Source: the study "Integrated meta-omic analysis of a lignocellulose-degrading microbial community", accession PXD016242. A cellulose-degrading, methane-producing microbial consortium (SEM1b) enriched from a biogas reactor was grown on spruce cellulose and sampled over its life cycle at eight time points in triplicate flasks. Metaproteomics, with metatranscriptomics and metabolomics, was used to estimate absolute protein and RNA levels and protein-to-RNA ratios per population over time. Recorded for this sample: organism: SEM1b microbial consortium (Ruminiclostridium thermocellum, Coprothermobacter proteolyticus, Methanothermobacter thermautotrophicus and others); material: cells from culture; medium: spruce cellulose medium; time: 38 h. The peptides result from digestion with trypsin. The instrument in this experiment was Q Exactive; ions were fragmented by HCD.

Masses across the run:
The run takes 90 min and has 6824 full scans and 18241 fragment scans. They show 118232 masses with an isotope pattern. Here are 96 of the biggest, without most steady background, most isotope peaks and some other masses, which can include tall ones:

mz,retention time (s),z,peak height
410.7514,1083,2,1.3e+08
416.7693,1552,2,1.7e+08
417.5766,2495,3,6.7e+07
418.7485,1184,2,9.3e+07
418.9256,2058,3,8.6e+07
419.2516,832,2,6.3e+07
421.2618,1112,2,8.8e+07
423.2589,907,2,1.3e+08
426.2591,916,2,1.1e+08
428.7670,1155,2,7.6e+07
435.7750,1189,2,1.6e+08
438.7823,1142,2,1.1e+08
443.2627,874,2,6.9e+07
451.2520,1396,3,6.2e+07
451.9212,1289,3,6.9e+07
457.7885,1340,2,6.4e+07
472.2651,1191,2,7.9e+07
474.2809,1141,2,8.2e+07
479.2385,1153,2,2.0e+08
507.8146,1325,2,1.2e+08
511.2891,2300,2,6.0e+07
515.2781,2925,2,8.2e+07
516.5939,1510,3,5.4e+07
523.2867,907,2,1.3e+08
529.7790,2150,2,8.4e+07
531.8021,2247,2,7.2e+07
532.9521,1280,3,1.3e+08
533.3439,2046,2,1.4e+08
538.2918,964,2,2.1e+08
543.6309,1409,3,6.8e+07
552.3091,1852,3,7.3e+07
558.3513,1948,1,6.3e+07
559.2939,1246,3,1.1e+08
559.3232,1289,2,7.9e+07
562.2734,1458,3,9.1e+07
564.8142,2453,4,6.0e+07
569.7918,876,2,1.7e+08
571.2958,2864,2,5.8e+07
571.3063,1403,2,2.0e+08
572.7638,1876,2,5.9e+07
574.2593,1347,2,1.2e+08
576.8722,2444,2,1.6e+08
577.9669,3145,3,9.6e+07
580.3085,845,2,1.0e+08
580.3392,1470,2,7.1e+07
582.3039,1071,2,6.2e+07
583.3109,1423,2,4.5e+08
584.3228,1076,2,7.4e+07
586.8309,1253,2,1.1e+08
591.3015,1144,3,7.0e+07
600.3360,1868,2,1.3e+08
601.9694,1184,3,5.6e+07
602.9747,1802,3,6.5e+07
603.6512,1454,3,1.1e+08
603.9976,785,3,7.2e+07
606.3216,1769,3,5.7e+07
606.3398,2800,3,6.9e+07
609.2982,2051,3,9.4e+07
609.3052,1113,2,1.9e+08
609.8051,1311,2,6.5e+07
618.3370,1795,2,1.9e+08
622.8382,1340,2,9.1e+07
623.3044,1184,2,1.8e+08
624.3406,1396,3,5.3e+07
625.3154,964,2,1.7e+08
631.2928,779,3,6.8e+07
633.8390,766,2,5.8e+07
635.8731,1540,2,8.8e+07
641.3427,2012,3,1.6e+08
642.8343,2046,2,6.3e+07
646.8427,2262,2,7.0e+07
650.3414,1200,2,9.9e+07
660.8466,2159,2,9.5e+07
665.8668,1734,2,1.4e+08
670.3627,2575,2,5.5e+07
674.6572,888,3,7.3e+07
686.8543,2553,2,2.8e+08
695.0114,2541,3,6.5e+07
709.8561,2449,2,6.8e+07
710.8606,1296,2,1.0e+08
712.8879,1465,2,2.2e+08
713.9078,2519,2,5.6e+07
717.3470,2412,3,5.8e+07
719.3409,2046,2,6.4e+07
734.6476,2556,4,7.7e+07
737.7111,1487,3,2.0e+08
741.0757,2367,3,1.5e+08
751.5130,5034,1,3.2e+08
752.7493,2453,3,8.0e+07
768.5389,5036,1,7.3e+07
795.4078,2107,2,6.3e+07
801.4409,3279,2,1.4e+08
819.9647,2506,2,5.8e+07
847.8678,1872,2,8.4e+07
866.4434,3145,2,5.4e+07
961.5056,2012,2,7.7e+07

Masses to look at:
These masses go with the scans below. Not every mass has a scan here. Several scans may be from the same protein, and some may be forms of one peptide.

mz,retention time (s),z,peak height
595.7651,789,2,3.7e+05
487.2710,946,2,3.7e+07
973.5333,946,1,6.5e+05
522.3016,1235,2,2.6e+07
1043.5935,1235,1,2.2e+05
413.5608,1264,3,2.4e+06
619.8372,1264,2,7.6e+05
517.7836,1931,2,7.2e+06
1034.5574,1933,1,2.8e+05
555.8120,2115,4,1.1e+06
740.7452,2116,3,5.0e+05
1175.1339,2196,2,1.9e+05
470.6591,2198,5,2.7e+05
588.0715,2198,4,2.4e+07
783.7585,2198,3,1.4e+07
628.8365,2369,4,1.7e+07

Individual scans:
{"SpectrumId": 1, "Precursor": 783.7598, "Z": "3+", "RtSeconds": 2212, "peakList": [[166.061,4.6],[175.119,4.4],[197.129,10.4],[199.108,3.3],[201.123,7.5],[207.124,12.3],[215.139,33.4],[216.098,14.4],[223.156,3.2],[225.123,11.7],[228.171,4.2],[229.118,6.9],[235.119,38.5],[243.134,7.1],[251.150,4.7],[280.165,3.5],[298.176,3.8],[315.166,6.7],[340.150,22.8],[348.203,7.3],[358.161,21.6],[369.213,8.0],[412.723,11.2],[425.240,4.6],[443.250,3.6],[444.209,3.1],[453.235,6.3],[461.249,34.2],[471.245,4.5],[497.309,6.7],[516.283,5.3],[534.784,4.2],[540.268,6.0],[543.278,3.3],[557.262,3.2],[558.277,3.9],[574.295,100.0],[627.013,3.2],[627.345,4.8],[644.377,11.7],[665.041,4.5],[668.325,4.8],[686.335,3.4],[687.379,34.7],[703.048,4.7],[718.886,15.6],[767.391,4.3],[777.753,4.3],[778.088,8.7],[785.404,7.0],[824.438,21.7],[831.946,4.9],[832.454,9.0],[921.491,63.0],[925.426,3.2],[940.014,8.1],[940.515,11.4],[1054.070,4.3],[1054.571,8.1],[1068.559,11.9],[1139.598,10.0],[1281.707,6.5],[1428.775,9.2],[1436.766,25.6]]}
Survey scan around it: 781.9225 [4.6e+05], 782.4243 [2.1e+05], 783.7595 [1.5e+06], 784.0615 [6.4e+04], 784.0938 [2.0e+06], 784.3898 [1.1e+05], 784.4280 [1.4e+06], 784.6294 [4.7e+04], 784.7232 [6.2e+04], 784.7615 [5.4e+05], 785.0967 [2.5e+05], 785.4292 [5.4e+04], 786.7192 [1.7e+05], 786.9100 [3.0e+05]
Peak identities: y1 = 175.12 | PT internal = 199.11 | LS internal = 201.12 | PH-CO internal = 207.12 | a2 = 215.14 | SQ internal = 216.10 | HL-CO internal = 223.16 | b2-H2O = 225.12 | VK internal = 228.17 | ID internal = 229.12 | PH internal = 235.12 | b2 = 243.13 | HL internal = 251.15 | PTV-H2O internal = 280.17 | PTV internal = 298.18 | SQV internal = 315.17 | b3-H2O = 340.15 | PHL internal = 348.20 | b3 = 358.16 | PTVA internal = 369.21 | y7(2+) = 412.72 | a4 = 443.25 | DLSQ internal = 444.21 | b4-H2O = 453.24 | y8(2+) = 461.25 | b4 = 471.25 | PTVAF internal = 516.28 | y9(2+) = 534.78 | b5-H2O = 540.27 | y5-NH3 = 557.26 | b5 = 558.28 | y5 = 574.30 | b6-H2O = 668.33 | b6 = 686.34 | y6 = 687.38 | y19(3+) = 703.05 | y13(2+) = 718.89 | b7-H2O = 767.39 | precursor-H2O(3+) = 777.75 | precursor-NH3(3+) = 778.09 | b7 = 785.40 | y7 = 824.44 | b15(2+) = 831.95 | b15(2+)+i = 832.45 | y8 = 921.49 | y17(2+) = 940.01 | y17(2+)+i = 940.52 | y19(2+) = 1054.07 | y19(2+)+i = 1054.57 | y9 = 1068.56 | y10 = 1139.60 | b12 = 1281.71 | b13 = 1428.78 | y13 = 1436.77
Potential peptides:
1) EIDLSQVKPTVAFPHLPSNTR: 99%
From: 3-isopropylmalate dehydratase large subunit (leuC, A3DHI4, Acetivibrio thermocellus)

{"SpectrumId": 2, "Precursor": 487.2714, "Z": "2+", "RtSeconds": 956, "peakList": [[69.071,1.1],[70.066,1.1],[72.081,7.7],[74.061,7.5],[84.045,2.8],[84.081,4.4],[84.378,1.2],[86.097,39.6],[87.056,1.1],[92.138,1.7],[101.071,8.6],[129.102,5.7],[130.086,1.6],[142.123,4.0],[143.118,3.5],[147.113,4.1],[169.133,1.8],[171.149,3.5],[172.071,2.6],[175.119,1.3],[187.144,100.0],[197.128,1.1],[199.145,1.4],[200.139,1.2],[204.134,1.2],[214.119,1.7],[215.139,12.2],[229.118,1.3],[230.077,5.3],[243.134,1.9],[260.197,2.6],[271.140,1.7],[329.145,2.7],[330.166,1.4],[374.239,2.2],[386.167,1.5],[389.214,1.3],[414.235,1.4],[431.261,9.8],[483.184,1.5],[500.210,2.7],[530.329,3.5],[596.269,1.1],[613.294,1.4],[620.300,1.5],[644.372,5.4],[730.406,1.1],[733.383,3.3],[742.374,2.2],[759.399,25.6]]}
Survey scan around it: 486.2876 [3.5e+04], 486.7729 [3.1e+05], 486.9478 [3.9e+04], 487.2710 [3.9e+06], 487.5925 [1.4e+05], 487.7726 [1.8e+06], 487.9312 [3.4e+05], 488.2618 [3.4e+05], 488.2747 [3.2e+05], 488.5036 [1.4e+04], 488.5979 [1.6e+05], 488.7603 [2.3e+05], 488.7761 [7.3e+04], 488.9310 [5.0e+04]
Peak identities: V immonium = 72.08 | a1 = 74.06 | K-NH3 immonium = 84.08 | L/I immonium = 86.10 | N immonium = 87.06 | y1-H2O = 129.10 | y1-NH3 = 130.09 | y1 = 147.11 | GN internal = 172.07 | a2 = 187.14 | b2-H2O = 197.13 | NV internal = 214.12 | b2 = 215.14 | ID internal = 229.12 | DN internal = 230.08 | y2 = 260.20 | NVG internal = 271.14 | DNV internal = 329.15 | b3 = 330.17 | y3 = 374.24 | DNVG internal = 386.17 | y4-NH3 = 414.24 | y4 = 431.26 | y5 = 530.33 | y6 = 644.37 | y7-NH3 = 742.37 | y7 = 759.40
Potential peptides:
1) TIDNVGNIK: 99%
From: 3-isopropylmalate dehydratase large subunit (leuC, A3DHI4, Acetivibrio thermocellus)

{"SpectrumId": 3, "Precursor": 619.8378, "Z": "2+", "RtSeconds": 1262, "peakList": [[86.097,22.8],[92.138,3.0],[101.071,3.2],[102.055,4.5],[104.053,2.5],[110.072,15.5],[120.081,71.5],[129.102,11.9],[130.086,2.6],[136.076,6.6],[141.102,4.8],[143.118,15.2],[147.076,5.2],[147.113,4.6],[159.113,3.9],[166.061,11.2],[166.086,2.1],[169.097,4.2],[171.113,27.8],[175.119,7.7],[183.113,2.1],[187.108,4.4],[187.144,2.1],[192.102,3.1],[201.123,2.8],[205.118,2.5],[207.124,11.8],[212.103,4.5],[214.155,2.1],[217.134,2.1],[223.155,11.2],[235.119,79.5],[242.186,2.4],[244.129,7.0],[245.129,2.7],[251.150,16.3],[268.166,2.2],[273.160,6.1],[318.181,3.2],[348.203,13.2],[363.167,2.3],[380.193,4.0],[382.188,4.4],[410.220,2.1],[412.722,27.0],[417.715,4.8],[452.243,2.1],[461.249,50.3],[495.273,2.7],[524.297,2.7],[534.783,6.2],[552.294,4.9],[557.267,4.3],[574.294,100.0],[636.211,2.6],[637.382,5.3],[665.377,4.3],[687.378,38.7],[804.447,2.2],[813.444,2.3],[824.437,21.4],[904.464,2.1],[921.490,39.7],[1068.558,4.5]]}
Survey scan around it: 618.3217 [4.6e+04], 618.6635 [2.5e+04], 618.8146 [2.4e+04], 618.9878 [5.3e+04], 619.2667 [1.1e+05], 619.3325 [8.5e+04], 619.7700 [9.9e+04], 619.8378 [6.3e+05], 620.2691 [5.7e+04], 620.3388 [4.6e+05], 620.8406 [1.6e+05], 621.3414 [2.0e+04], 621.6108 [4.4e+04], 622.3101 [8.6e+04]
Compared with scan 1, the neutral mass is about 1110.60 Da lighter. The peaks in common include scan 1's y5, y6, y7, y7(2+), y8, y8(2+), y9 and y9(2+). Shifted by that mass: scan 1's b12 to 171.11 (b2 here), b13 to 318.18 (b3 here).
Peak identities: L/I immonium = 86.10 | H immonium = 110.07 | F immonium = 120.08 | a2 = 143.12 | b2 = 171.11 | y1 = 175.12 | PH-CO internal = 207.12 | FP-CO internal = 217.13 | HL-CO internal = 223.16 | PH internal = 235.12 | FP internal = 245.13 | HL internal = 251.15 | b3 = 318.18 | PHL internal = 348.20 | FPH internal = 382.19 | y7(2+) = 412.72 | y8-H2O(2+) = 452.24 | y8(2+) = 461.25 | FPHL internal = 495.27 | a5 = 524.30 | y9(2+) = 534.78 | b5 = 552.29 | y5-NH3 = 557.27 | y5 = 574.29 | a6 = 637.38 | b6 = 665.38 | y6 = 687.38 | y7 = 824.44 | y8-NH3 = 904.46 | y8 = 921.49 | y9 = 1068.56
Potential peptides:
1) VAFPHLPSNTR: 99%
From: 3-isopropylmalate dehydratase large subunit (leuC, A3DHI4, Acetivibrio thermocellus)

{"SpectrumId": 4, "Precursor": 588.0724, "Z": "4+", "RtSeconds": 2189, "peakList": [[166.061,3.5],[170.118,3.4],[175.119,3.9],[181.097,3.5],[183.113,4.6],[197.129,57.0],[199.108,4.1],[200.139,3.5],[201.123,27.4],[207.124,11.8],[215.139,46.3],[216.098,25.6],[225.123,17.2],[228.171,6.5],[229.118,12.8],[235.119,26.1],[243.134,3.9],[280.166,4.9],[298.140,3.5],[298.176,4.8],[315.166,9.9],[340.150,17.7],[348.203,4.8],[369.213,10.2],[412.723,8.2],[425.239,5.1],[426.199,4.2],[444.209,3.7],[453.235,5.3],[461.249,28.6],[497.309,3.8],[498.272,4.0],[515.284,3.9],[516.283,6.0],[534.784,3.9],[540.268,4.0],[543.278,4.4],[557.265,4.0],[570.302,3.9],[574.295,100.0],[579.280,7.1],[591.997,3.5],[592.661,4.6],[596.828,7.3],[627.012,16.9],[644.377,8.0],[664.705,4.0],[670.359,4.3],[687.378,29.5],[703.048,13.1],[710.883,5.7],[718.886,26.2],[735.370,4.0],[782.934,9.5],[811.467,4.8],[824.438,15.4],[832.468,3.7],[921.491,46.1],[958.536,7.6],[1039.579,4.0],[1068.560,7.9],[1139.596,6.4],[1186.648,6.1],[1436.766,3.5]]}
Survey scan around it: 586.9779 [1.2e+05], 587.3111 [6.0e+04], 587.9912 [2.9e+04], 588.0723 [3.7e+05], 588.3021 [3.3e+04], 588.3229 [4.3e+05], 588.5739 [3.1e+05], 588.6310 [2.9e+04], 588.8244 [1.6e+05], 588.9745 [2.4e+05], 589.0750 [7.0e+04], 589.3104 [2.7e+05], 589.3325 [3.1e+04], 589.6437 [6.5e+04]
The same neutral mass as scan 1, at another charge and at about the same time. The peaks in common include that scan's y8, y8(2+), y9, y9(2+), y10, y13, y13(2+) and y19(3+).
Peak identities: y1 = 175.12 | PT-H2O internal = 181.10 | LS-H2O internal = 183.11 | PT internal = 199.11 | LS internal = 201.12 | PH-CO internal = 207.12 | a2 = 215.14 | SQ internal = 216.10 | b2-H2O = 225.12 | VK internal = 228.17 | ID internal = 229.12 | PH internal = 235.12 | b2 = 243.13 | PTV-H2O internal = 280.17 | PTV internal = 298.18 | SQV internal = 315.17 | b3-H2O = 340.15 | PHL internal = 348.20 | PTVA internal = 369.21 | y7(2+) = 412.72 | DLSQ internal = 444.21 | b4-H2O = 453.24 | y8(2+) = 461.25 | PTVAF internal = 516.28 | y9(2+) = 534.78 | b5-H2O = 540.27 | y5-NH3 = 557.27 | y10(2+) = 570.30 | y5 = 574.30 | b16(3+) = 592.66 | b11-H2O(2+) = 596.83 | y17(3+) = 627.01 | y18(3+) = 664.71 | y12(2+) = 670.36 | y6 = 687.38 | y19(3+) = 703.05 | y13(2+) = 718.89 | y14(2+) = 782.93 | y7 = 824.44 | y15(2+) = 832.47 | y8 = 921.49 | y9 = 1068.56 | y10 = 1139.60 | y13 = 1436.77
Potential peptides:
1) EIDLSQVKPTVAFPHLPSNTR: 99%
From: 3-isopropylmalate dehydratase large subunit (leuC, A3DHI4, Acetivibrio thermocellus)

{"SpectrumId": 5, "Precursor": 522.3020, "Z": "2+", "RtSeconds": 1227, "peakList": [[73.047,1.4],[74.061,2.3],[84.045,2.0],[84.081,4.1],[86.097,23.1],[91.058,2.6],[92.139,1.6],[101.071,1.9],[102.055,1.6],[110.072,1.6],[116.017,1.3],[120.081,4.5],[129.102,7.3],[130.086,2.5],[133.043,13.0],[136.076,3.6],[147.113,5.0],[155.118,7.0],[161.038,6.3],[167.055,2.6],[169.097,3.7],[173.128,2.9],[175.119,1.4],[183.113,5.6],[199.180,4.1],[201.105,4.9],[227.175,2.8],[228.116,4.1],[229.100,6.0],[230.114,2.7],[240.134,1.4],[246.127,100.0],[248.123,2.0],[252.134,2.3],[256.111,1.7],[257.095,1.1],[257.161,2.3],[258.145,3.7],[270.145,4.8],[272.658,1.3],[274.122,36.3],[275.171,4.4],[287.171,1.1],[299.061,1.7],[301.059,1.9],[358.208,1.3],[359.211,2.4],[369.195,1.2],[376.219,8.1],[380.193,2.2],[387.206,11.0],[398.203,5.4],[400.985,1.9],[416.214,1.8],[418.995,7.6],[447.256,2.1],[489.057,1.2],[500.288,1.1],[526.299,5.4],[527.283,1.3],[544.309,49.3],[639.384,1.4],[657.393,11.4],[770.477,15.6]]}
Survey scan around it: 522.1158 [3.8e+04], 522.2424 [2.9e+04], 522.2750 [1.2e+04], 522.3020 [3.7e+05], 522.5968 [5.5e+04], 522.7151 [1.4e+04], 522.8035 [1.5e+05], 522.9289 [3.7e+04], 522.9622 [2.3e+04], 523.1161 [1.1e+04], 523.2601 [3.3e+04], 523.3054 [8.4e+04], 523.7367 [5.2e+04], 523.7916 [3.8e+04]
Peak identities: T immonium = 74.06 | Q-NH3 immonium = 84.05 | K-NH3 immonium = 84.08 | L/I immonium = 86.10 | Q immonium = 101.07 | y1-H2O = 129.10 | y1-NH3 = 130.09 | a1 = 133.04 | y1 = 147.11 | PA internal = 169.10 | II-CO internal = 199.18 | II internal = 227.18 | TQ internal = 230.11 | a2 = 246.13 | PAT-H2O internal = 252.13 | b2-H2O = 256.11 | y2-H2O = 257.16 | y2-NH3 = 258.15 | PAT internal = 270.15 | y5(2+) = 272.66 | b2 = 274.12 | y2 = 275.17 | y3-H2O = 358.21 | a3 = 359.21 | b3-H2O = 369.20 | y3 = 376.22 | b3 = 387.21 | PATQ internal = 398.20 | y4 = 447.26 | b4 = 500.29 | y5-H2O = 526.30 | y5-NH3 = 527.28 | y5 = 544.31 | y6-H2O = 639.38 | y6 = 657.39 | y7 = 770.48
Potential peptides:
1) C[Carbamidomethyl]IIIPATQK: 99%
From: 3-isopropylmalate dehydratase large subunit (leuC, A3DHI4, Acetivibrio thermocellus)

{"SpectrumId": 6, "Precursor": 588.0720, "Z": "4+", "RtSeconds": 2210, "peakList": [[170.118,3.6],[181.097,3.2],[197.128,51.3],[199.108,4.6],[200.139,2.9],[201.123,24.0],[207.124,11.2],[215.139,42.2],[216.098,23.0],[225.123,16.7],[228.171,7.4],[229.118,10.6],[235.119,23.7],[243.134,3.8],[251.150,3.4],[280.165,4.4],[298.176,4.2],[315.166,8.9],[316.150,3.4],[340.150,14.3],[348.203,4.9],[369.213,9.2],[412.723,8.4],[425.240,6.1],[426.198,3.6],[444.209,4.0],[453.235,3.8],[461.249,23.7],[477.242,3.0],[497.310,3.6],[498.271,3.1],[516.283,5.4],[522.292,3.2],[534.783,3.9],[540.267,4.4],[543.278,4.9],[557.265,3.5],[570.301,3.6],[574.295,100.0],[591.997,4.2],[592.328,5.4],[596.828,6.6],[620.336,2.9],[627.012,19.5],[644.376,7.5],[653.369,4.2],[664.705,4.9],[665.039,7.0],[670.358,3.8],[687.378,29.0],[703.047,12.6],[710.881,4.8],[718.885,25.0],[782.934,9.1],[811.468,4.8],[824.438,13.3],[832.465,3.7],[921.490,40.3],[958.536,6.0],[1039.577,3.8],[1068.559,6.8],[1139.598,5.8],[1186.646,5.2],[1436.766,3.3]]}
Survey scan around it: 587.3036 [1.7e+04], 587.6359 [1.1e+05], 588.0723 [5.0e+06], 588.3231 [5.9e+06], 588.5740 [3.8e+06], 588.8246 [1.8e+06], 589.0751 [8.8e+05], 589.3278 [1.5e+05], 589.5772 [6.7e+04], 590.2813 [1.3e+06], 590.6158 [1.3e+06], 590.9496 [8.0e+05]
Same neutral mass as scan 1, in a different charge state and at about the same time. Recurring here: scan 1's y8, y8(2+), y9, y9(2+), y10, y13, y13(2+) and y19(3+).
Peak identities: PT-H2O internal = 181.10 | PT internal = 199.11 | LS internal = 201.12 | PH-CO internal = 207.12 | a2 = 215.14 | SQ internal = 216.10 | b2-H2O = 225.12 | VK internal = 228.17 | ID internal = 229.12 | PH internal = 235.12 | b2 = 243.13 | HL internal = 251.15 | PTV-H2O internal = 280.17 | PTV internal = 298.18 | SQV internal = 315.17 | DLS internal = 316.15 | b3-H2O = 340.15 | PHL internal = 348.20 | PTVA internal = 369.21 | y7(2+) = 412.72 | DLSQ internal = 444.21 | b4-H2O = 453.24 | y8(2+) = 461.25 | y4 = 477.24 | PTVAF internal = 516.28 | y14(3+) = 522.29 | y9(2+) = 534.78 | b5-H2O = 540.27 | y5-NH3 = 557.27 | y10(2+) = 570.30 | y5 = 574.30 | b11-H2O(2+) = 596.83 | y17(3+) = 627.01 | y18(3+) = 664.71 | y18(3+)+i = 665.04 | y12(2+) = 670.36 | y6 = 687.38 | y19(3+) = 703.05 | y13(2+) = 718.89 | y14(2+) = 782.93 | y7 = 824.44 | y15(2+) = 832.47 | y8 = 921.49 | y9 = 1068.56 | y10 = 1139.60 | y13 = 1436.77
Potential peptides:
1) EIDLSQVKPTVAFPHLPSNTR: 99%
From: 3-isopropylmalate dehydratase large subunit (leuC, A3DHI4, Acetivibrio thermocellus)

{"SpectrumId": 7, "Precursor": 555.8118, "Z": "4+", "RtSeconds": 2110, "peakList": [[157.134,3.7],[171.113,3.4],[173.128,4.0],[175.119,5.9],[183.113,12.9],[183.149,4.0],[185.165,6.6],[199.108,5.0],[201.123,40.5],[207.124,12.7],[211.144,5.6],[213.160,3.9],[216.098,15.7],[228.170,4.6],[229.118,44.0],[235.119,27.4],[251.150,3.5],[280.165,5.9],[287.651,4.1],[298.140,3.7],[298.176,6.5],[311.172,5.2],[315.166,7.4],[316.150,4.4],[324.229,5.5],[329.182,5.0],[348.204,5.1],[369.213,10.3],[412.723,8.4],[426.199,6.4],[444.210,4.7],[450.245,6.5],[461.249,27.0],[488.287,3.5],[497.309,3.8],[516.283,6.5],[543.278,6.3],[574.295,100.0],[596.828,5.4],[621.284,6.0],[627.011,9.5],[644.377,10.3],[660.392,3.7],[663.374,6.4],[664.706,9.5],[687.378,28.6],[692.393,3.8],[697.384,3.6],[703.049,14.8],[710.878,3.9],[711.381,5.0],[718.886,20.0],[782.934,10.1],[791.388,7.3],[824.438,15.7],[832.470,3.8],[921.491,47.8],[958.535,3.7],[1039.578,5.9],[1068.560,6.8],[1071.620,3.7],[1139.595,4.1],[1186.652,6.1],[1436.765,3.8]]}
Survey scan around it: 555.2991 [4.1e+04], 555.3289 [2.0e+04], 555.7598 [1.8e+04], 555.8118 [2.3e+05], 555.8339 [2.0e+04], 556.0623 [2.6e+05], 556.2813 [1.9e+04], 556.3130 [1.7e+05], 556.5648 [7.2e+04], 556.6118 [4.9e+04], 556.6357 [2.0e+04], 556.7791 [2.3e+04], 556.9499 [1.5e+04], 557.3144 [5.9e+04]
Relative to scan 1, the neutral mass is about 129.04 Da lighter. Shared peaks include that scan's y7(2+), y8, y8(2+), y9, y10, y13, y13(2+) and y19(3+). Moved by the same mass: that scan's b3 to 229.12 (b2 here).
Peak identities: VA internal = 171.11 | y1 = 175.12 | LP-CO internal = 183.15 | PT internal = 199.11 | a2 = 201.12 | PH-CO internal = 207.12 | LP internal = 211.14 | SQ internal = 216.10 | VK internal = 228.17 | b2 = 229.12 | PH internal = 235.12 | HL internal = 251.15 | PTV-H2O internal = 280.17 | y5(2+) = 287.65 | DLS-H2O internal = 298.14 | PTV internal = 298.18 | LSQ-H2O internal = 311.17 | SQV internal = 315.17 | DLS internal = 316.15 | LSQ internal = 329.18 | PHL internal = 348.20 | PTVA internal = 369.21 | y7(2+) = 412.72 | DLSQ internal = 444.21 | y8(2+) = 461.25 | PTVAF internal = 516.28 | y5 = 574.30 | y17(3+) = 627.01 | y18(3+) = 664.71 | y6 = 687.38 | y19(3+) = 703.05 | y13(2+) = 718.89 | y14(2+) = 782.93 | y7 = 824.44 | y15(2+) = 832.47 | y8 = 921.49 | y9 = 1068.56 | y10 = 1139.60 | y13 = 1436.77
Potential peptides:
1) IDLSQVKPTVAFPHLPSNTR: 99%
From: 3-isopropylmalate dehydratase large subunit (leuC, A3DHI4, Acetivibrio thermocellus)

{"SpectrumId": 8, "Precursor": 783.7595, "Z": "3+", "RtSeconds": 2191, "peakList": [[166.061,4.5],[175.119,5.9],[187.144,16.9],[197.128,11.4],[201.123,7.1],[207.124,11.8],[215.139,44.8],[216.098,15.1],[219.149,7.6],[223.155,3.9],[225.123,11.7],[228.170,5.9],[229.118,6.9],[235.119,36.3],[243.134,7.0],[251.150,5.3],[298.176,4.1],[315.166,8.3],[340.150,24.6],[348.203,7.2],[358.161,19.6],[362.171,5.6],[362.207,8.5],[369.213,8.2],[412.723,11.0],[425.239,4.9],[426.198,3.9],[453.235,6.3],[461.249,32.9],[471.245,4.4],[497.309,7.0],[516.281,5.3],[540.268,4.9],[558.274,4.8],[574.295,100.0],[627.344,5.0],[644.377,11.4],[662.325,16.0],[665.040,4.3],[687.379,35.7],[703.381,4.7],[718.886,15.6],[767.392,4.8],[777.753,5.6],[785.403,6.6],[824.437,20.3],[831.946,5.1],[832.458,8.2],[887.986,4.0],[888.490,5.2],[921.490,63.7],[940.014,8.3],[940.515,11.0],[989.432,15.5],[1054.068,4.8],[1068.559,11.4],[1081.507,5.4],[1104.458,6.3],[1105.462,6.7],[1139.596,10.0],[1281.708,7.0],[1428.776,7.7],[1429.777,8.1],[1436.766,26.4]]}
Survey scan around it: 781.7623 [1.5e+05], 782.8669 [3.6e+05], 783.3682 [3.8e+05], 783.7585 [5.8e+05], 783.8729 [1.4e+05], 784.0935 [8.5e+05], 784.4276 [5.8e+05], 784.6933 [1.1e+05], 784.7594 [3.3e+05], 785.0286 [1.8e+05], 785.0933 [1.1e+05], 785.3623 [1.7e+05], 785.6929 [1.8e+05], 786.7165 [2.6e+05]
Same precursor as scan 1 and at about the same time. Recurring here: that scan's y8, y8(2+), y9, y10, y13, y13(2+), y17(2+) and y19(2+).
Peak identities: y1 = 175.12 | LS internal = 201.12 | PH-CO internal = 207.12 | a2 = 215.14 | SQ internal = 216.10 | HL-CO internal = 223.16 | b2-H2O = 225.12 | VK internal = 228.17 | ID internal = 229.12 | PH internal = 235.12 | b2 = 243.13 | HL internal = 251.15 | PTV internal = 298.18 | SQV internal = 315.17 | b3-H2O = 340.15 | PHL internal = 348.20 | b3 = 358.16 | PTVA internal = 369.21 | y7(2+) = 412.72 | b4-H2O = 453.24 | y8(2+) = 461.25 | b4 = 471.25 | PTVAF internal = 516.28 | b5-H2O = 540.27 | b5 = 558.27 | y5 = 574.30 | y6 = 687.38 | y13(2+) = 718.89 | b7-H2O = 767.39 | precursor-H2O(3+) = 777.75 | b7 = 785.40 | y7 = 824.44 | b15(2+) = 831.95 | y16-NH3(2+) = 887.99 | b16(2+) = 888.49 | y8 = 921.49 | y17(2+) = 940.01 | y17(2+)+i = 940.52 | y19(2+) = 1054.07 | y9 = 1068.56 | y10 = 1139.60 | b12 = 1281.71 | b13 = 1428.78 | b13+i = 1429.78 | y13 = 1436.77
Potential peptides:
1) EIDLSQVKPTVAFPHLPSNTR: 99%
From: 3-isopropylmalate dehydratase large subunit (leuC, A3DHI4, Acetivibrio thermocellus)

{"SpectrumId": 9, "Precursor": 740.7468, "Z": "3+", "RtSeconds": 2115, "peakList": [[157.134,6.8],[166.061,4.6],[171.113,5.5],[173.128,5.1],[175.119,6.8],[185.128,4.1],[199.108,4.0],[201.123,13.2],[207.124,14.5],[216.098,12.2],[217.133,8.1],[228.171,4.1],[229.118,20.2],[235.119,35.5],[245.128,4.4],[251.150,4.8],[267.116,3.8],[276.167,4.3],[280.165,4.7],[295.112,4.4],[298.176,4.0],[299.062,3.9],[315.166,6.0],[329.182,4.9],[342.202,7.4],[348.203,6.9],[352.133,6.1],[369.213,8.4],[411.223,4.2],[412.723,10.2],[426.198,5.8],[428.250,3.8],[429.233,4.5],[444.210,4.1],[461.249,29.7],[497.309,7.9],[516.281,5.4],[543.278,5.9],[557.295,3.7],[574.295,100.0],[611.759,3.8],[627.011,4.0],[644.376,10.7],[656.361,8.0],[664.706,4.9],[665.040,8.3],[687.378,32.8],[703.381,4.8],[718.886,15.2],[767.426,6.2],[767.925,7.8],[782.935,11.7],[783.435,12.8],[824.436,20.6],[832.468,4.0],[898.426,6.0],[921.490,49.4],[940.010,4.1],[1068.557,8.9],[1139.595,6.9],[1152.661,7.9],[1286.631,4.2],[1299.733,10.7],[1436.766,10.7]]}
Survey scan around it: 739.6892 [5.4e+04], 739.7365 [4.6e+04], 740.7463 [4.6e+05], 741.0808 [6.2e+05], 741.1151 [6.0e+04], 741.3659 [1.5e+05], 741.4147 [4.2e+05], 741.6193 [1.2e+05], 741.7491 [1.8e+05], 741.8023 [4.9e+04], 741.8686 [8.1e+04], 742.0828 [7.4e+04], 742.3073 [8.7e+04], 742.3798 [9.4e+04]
Same neutral mass as scan 7, in a different charge state and at about the same time. Shared peaks include that scan's y9, y10, y13, y13(2+), y14(2+), y15(2+), y17(3+) and y18(3+).
Peak identities: VA internal = 171.11 | y1 = 175.12 | PT internal = 199.11 | a2 = 201.12 | PH-CO internal = 207.12 | SQ internal = 216.10 | FP-CO internal = 217.13 | VK internal = 228.17 | b2 = 229.12 | PH internal = 235.12 | FP internal = 245.13 | HL internal = 251.15 | y2 = 276.17 | PTV-H2O internal = 280.17 | PTV internal = 298.18 | SQV internal = 315.17 | LSQ internal = 329.18 | b3 = 342.20 | PHL internal = 348.20 | PTVA internal = 369.21 | b4-H2O = 411.22 | y7(2+) = 412.72 | LSQV internal = 428.25 | b4 = 429.23 | DLSQ internal = 444.21 | y8(2+) = 461.25 | PTVAF internal = 516.28 | b5 = 557.30 | y5 = 574.30 | y17(3+) = 627.01 | b6 = 656.36 | y18(3+) = 664.71 | y18(3+)+i = 665.04 | y6 = 687.38 | y13(2+) = 718.89 | b14(2+) = 767.43 | b14(2+)+i = 767.93 | y14(2+) = 782.94 | y14(2+)+i = 783.44 | y7 = 824.44 | y15(2+) = 832.47 | y8 = 921.49 | y17(2+) = 940.01 | y9 = 1068.56 | y10 = 1139.60 | b11 = 1152.66 | b12 = 1299.73 | y13 = 1436.77
Potential peptides:
1) IDLSQVKPTVAFPHLPSNTR: 99%
From: 3-isopropylmalate dehydratase large subunit (leuC, A3DHI4, Acetivibrio thermocellus)

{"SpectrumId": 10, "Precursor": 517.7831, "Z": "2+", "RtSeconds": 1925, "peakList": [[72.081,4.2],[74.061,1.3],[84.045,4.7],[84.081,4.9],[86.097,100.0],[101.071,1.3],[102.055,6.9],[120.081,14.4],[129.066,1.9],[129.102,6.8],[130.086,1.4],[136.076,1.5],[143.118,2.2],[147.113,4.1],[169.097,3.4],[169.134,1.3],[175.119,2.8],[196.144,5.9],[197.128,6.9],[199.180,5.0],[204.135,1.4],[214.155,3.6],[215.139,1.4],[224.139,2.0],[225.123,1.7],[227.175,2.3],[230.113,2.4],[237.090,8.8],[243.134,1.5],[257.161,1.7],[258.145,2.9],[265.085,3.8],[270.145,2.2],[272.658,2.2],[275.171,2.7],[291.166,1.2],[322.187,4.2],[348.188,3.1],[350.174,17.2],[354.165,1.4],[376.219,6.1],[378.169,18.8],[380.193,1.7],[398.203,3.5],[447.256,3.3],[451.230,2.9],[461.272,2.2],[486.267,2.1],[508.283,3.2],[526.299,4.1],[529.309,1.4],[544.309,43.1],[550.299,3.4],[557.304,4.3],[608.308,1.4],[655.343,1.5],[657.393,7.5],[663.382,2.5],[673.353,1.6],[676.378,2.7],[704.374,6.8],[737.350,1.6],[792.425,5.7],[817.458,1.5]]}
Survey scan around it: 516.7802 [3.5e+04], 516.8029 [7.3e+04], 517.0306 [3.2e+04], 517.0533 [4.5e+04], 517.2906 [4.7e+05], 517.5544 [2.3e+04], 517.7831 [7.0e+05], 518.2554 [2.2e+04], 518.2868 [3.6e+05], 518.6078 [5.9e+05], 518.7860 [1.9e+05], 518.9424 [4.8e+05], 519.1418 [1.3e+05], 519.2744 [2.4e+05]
Relative to scan 5, the neutral mass is about 9.04 Da lighter. Shared peaks include that scan's y1, y2, y3, y4, y5, y5(2+) and y6. Moved by the same mass: scan 5's b2 to 265.09, b3 to 378.17.
Peak identities: T immonium = 74.06 | Q-NH3 immonium = 84.05 | K-NH3 immonium = 84.08 | L/I immonium = 86.10 | Q immonium = 101.07 | y1-H2O = 129.10 | y1-NH3 = 130.09 | y1 = 147.11 | PA internal = 169.10 | II-CO internal = 199.18 | II internal = 227.18 | TQ internal = 230.11 | a2 = 237.09 | y2-H2O = 257.16 | y2-NH3 = 258.15 | b2 = 265.09 | PAT internal = 270.15 | y5(2+) = 272.66 | y2 = 275.17 | a3 = 350.17 | y3 = 376.22 | b3 = 378.17 | PATQ internal = 398.20 | y4 = 447.26 | y5-H2O = 526.30 | y5 = 544.31 | y6 = 657.39
Potential peptides:
1) C[Trioxidation]IIIPATQK: 85%
From: 3-isopropylmalate dehydratase large subunit (leuC, A3DHI4, Acetivibrio thermocellus)

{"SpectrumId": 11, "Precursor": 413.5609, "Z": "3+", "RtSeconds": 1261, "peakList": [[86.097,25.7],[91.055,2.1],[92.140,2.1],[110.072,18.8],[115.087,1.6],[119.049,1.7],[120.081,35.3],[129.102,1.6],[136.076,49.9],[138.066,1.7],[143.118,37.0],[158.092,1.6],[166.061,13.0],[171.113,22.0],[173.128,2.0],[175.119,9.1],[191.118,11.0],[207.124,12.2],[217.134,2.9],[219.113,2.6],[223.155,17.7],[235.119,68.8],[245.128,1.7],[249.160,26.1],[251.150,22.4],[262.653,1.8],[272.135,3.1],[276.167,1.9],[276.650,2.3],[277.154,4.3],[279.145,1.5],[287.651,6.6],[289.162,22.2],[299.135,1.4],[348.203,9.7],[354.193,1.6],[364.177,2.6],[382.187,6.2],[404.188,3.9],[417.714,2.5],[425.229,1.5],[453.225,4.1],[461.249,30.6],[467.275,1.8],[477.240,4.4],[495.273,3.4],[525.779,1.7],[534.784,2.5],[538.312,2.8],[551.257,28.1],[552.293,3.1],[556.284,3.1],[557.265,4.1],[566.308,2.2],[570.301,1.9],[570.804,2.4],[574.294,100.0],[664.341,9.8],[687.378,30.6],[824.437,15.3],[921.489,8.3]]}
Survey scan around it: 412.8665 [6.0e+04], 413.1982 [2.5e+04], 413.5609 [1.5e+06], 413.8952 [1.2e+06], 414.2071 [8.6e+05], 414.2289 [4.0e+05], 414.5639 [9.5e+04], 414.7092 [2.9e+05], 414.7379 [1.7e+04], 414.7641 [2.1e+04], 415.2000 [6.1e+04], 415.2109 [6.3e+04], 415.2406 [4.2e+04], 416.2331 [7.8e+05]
The same neutral mass as scan 3, at another charge and at about the same time. Recurring here: that scan's b5, y1, y5, y6, y7, y8, y8(2+) and y9(2+).
Peak identities: L/I immonium = 86.10 | H immonium = 110.07 | F immonium = 120.08 | a2 = 143.12 | y1-NH3 = 158.09 | b2 = 171.11 | y1 = 175.12 | AF-CO internal = 191.12 | PH-CO internal = 207.12 | FP-CO internal = 217.13 | AF internal = 219.11 | HL-CO internal = 223.16 | PH internal = 235.12 | FP internal = 245.13 | HL internal = 251.15 | y2 = 276.17 | b5(2+) = 276.65 | y5(2+) = 287.65 | PSN internal = 299.14 | PHL internal = 348.20 | FPH internal = 382.19 | AFPH internal = 453.23 | y8(2+) = 461.25 | y4 = 477.24 | FPHL internal = 495.27 | y9-H2O(2+) = 525.78 | y9(2+) = 534.78 | b5 = 552.29 | y5-H2O = 556.28 | y5-NH3 = 557.27 | y10(2+) = 570.30 | y10(2+)+i = 570.80 | y5 = 574.29 | y6 = 687.38 | y7 = 824.44 | y8 = 921.49
Potential peptides:
1) VAFPHLPSNTR: 99%
From: 3-isopropylmalate dehydratase large subunit (leuC, A3DHI4, Acetivibrio thermocellus)

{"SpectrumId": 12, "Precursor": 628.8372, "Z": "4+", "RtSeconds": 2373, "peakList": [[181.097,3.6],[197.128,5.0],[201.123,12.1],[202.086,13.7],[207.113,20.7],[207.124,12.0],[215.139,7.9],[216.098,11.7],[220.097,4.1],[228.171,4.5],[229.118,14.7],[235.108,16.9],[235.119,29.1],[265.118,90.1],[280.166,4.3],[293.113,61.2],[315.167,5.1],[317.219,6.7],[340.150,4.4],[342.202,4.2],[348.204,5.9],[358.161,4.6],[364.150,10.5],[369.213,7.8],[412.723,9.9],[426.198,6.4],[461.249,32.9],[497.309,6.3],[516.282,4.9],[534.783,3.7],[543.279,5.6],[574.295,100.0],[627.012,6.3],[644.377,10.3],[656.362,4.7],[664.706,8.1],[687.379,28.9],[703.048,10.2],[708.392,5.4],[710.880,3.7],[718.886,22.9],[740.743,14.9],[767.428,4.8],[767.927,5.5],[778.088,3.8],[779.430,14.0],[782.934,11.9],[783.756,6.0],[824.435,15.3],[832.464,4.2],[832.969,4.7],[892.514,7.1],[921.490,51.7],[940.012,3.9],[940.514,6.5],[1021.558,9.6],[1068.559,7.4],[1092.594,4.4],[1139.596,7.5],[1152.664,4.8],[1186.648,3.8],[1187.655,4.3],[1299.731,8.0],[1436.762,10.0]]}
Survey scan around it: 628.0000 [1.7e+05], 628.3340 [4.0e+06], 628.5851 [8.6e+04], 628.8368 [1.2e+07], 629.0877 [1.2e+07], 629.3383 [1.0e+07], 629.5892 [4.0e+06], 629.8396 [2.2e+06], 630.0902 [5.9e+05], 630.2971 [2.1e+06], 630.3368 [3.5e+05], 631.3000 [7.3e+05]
Against scan 4, this peptide measures about 163.06 Da heavier. Shared peaks include that scan's y10, y13, y13(2+), y14(2+), y15(2+), y17(3+), y18(3+) and y19(3+).
Peak identities: LS internal = 201.12 | PH-CO internal = 207.12 | SQ internal = 216.10 | VK internal = 228.17 | ID internal = 229.12 | PH internal = 235.12 | a2 = 265.12 | b2 = 293.11 | SQV internal = 315.17 | EID-H2O internal = 340.15 | IDL internal = 342.20 | PHL internal = 348.20 | EID internal = 358.16 | PTVA internal = 369.21 | y7(2+) = 412.72 | y8(2+) = 461.25 | PTVAF internal = 516.28 | y9(2+) = 534.78 | y5 = 574.30 | y17(3+) = 627.01 | y18(3+) = 664.71 | y6 = 687.38 | y19(3+) = 703.05 | y13(2+) = 718.89 | y20(3+) = 740.74 | y14(2+) = 782.93 | y21(3+) = 783.76 | y7 = 824.44 | y15(2+) = 832.46 | y15(2+)+i = 832.97 | y8 = 921.49 | y17(2+) = 940.01 | y17(2+)+i = 940.51 | y9 = 1068.56 | y10 = 1139.60 | y13 = 1436.76
Potential peptides:
1) YEIDLSQVKPTVAFPHLPSNTR: 99%
From: 3-isopropylmalate dehydratase large subunit (leuC, A3DHI4, Acetivibrio thermocellus)

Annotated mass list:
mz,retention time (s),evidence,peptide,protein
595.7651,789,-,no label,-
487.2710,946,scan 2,TIDNVGNIK,leuC
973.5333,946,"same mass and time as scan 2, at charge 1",TIDNVGNIK,leuC
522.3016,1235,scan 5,C[Carbamidomethyl]IIIPATQK,leuC
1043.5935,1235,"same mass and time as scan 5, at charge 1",C[Carbamidomethyl]IIIPATQK,leuC
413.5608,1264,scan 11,VAFPHLPSNTR,leuC
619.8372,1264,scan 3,VAFPHLPSNTR,leuC
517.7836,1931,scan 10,C[Trioxidation]IIIPATQK,leuC
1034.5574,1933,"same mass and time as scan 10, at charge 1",C[Trioxidation]IIIPATQK,leuC
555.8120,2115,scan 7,IDLSQVKPTVAFPHLPSNTR,leuC
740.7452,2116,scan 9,IDLSQVKPTVAFPHLPSNTR,leuC
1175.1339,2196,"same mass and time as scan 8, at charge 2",EIDLSQVKPTVAFPHLPSNTR,leuC
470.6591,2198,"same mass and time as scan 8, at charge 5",EIDLSQVKPTVAFPHLPSNTR,leuC
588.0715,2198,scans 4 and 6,EIDLSQVKPTVAFPHLPSNTR,leuC
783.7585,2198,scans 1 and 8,EIDLSQVKPTVAFPHLPSNTR,leuC
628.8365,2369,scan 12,YEIDLSQVKPTVAFPHLPSNTR,leuC

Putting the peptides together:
- Scans 1, 2, 3, 4, 5, 6, 7, 8, 9, 10, 11 and 12: 6 peptides of 3-isopropylmalate dehydratase large subunit (leuC, A3DHI4, Acetivibrio thermocellus). These scans cover residues 261-291 and 326-334 of its 419 residues.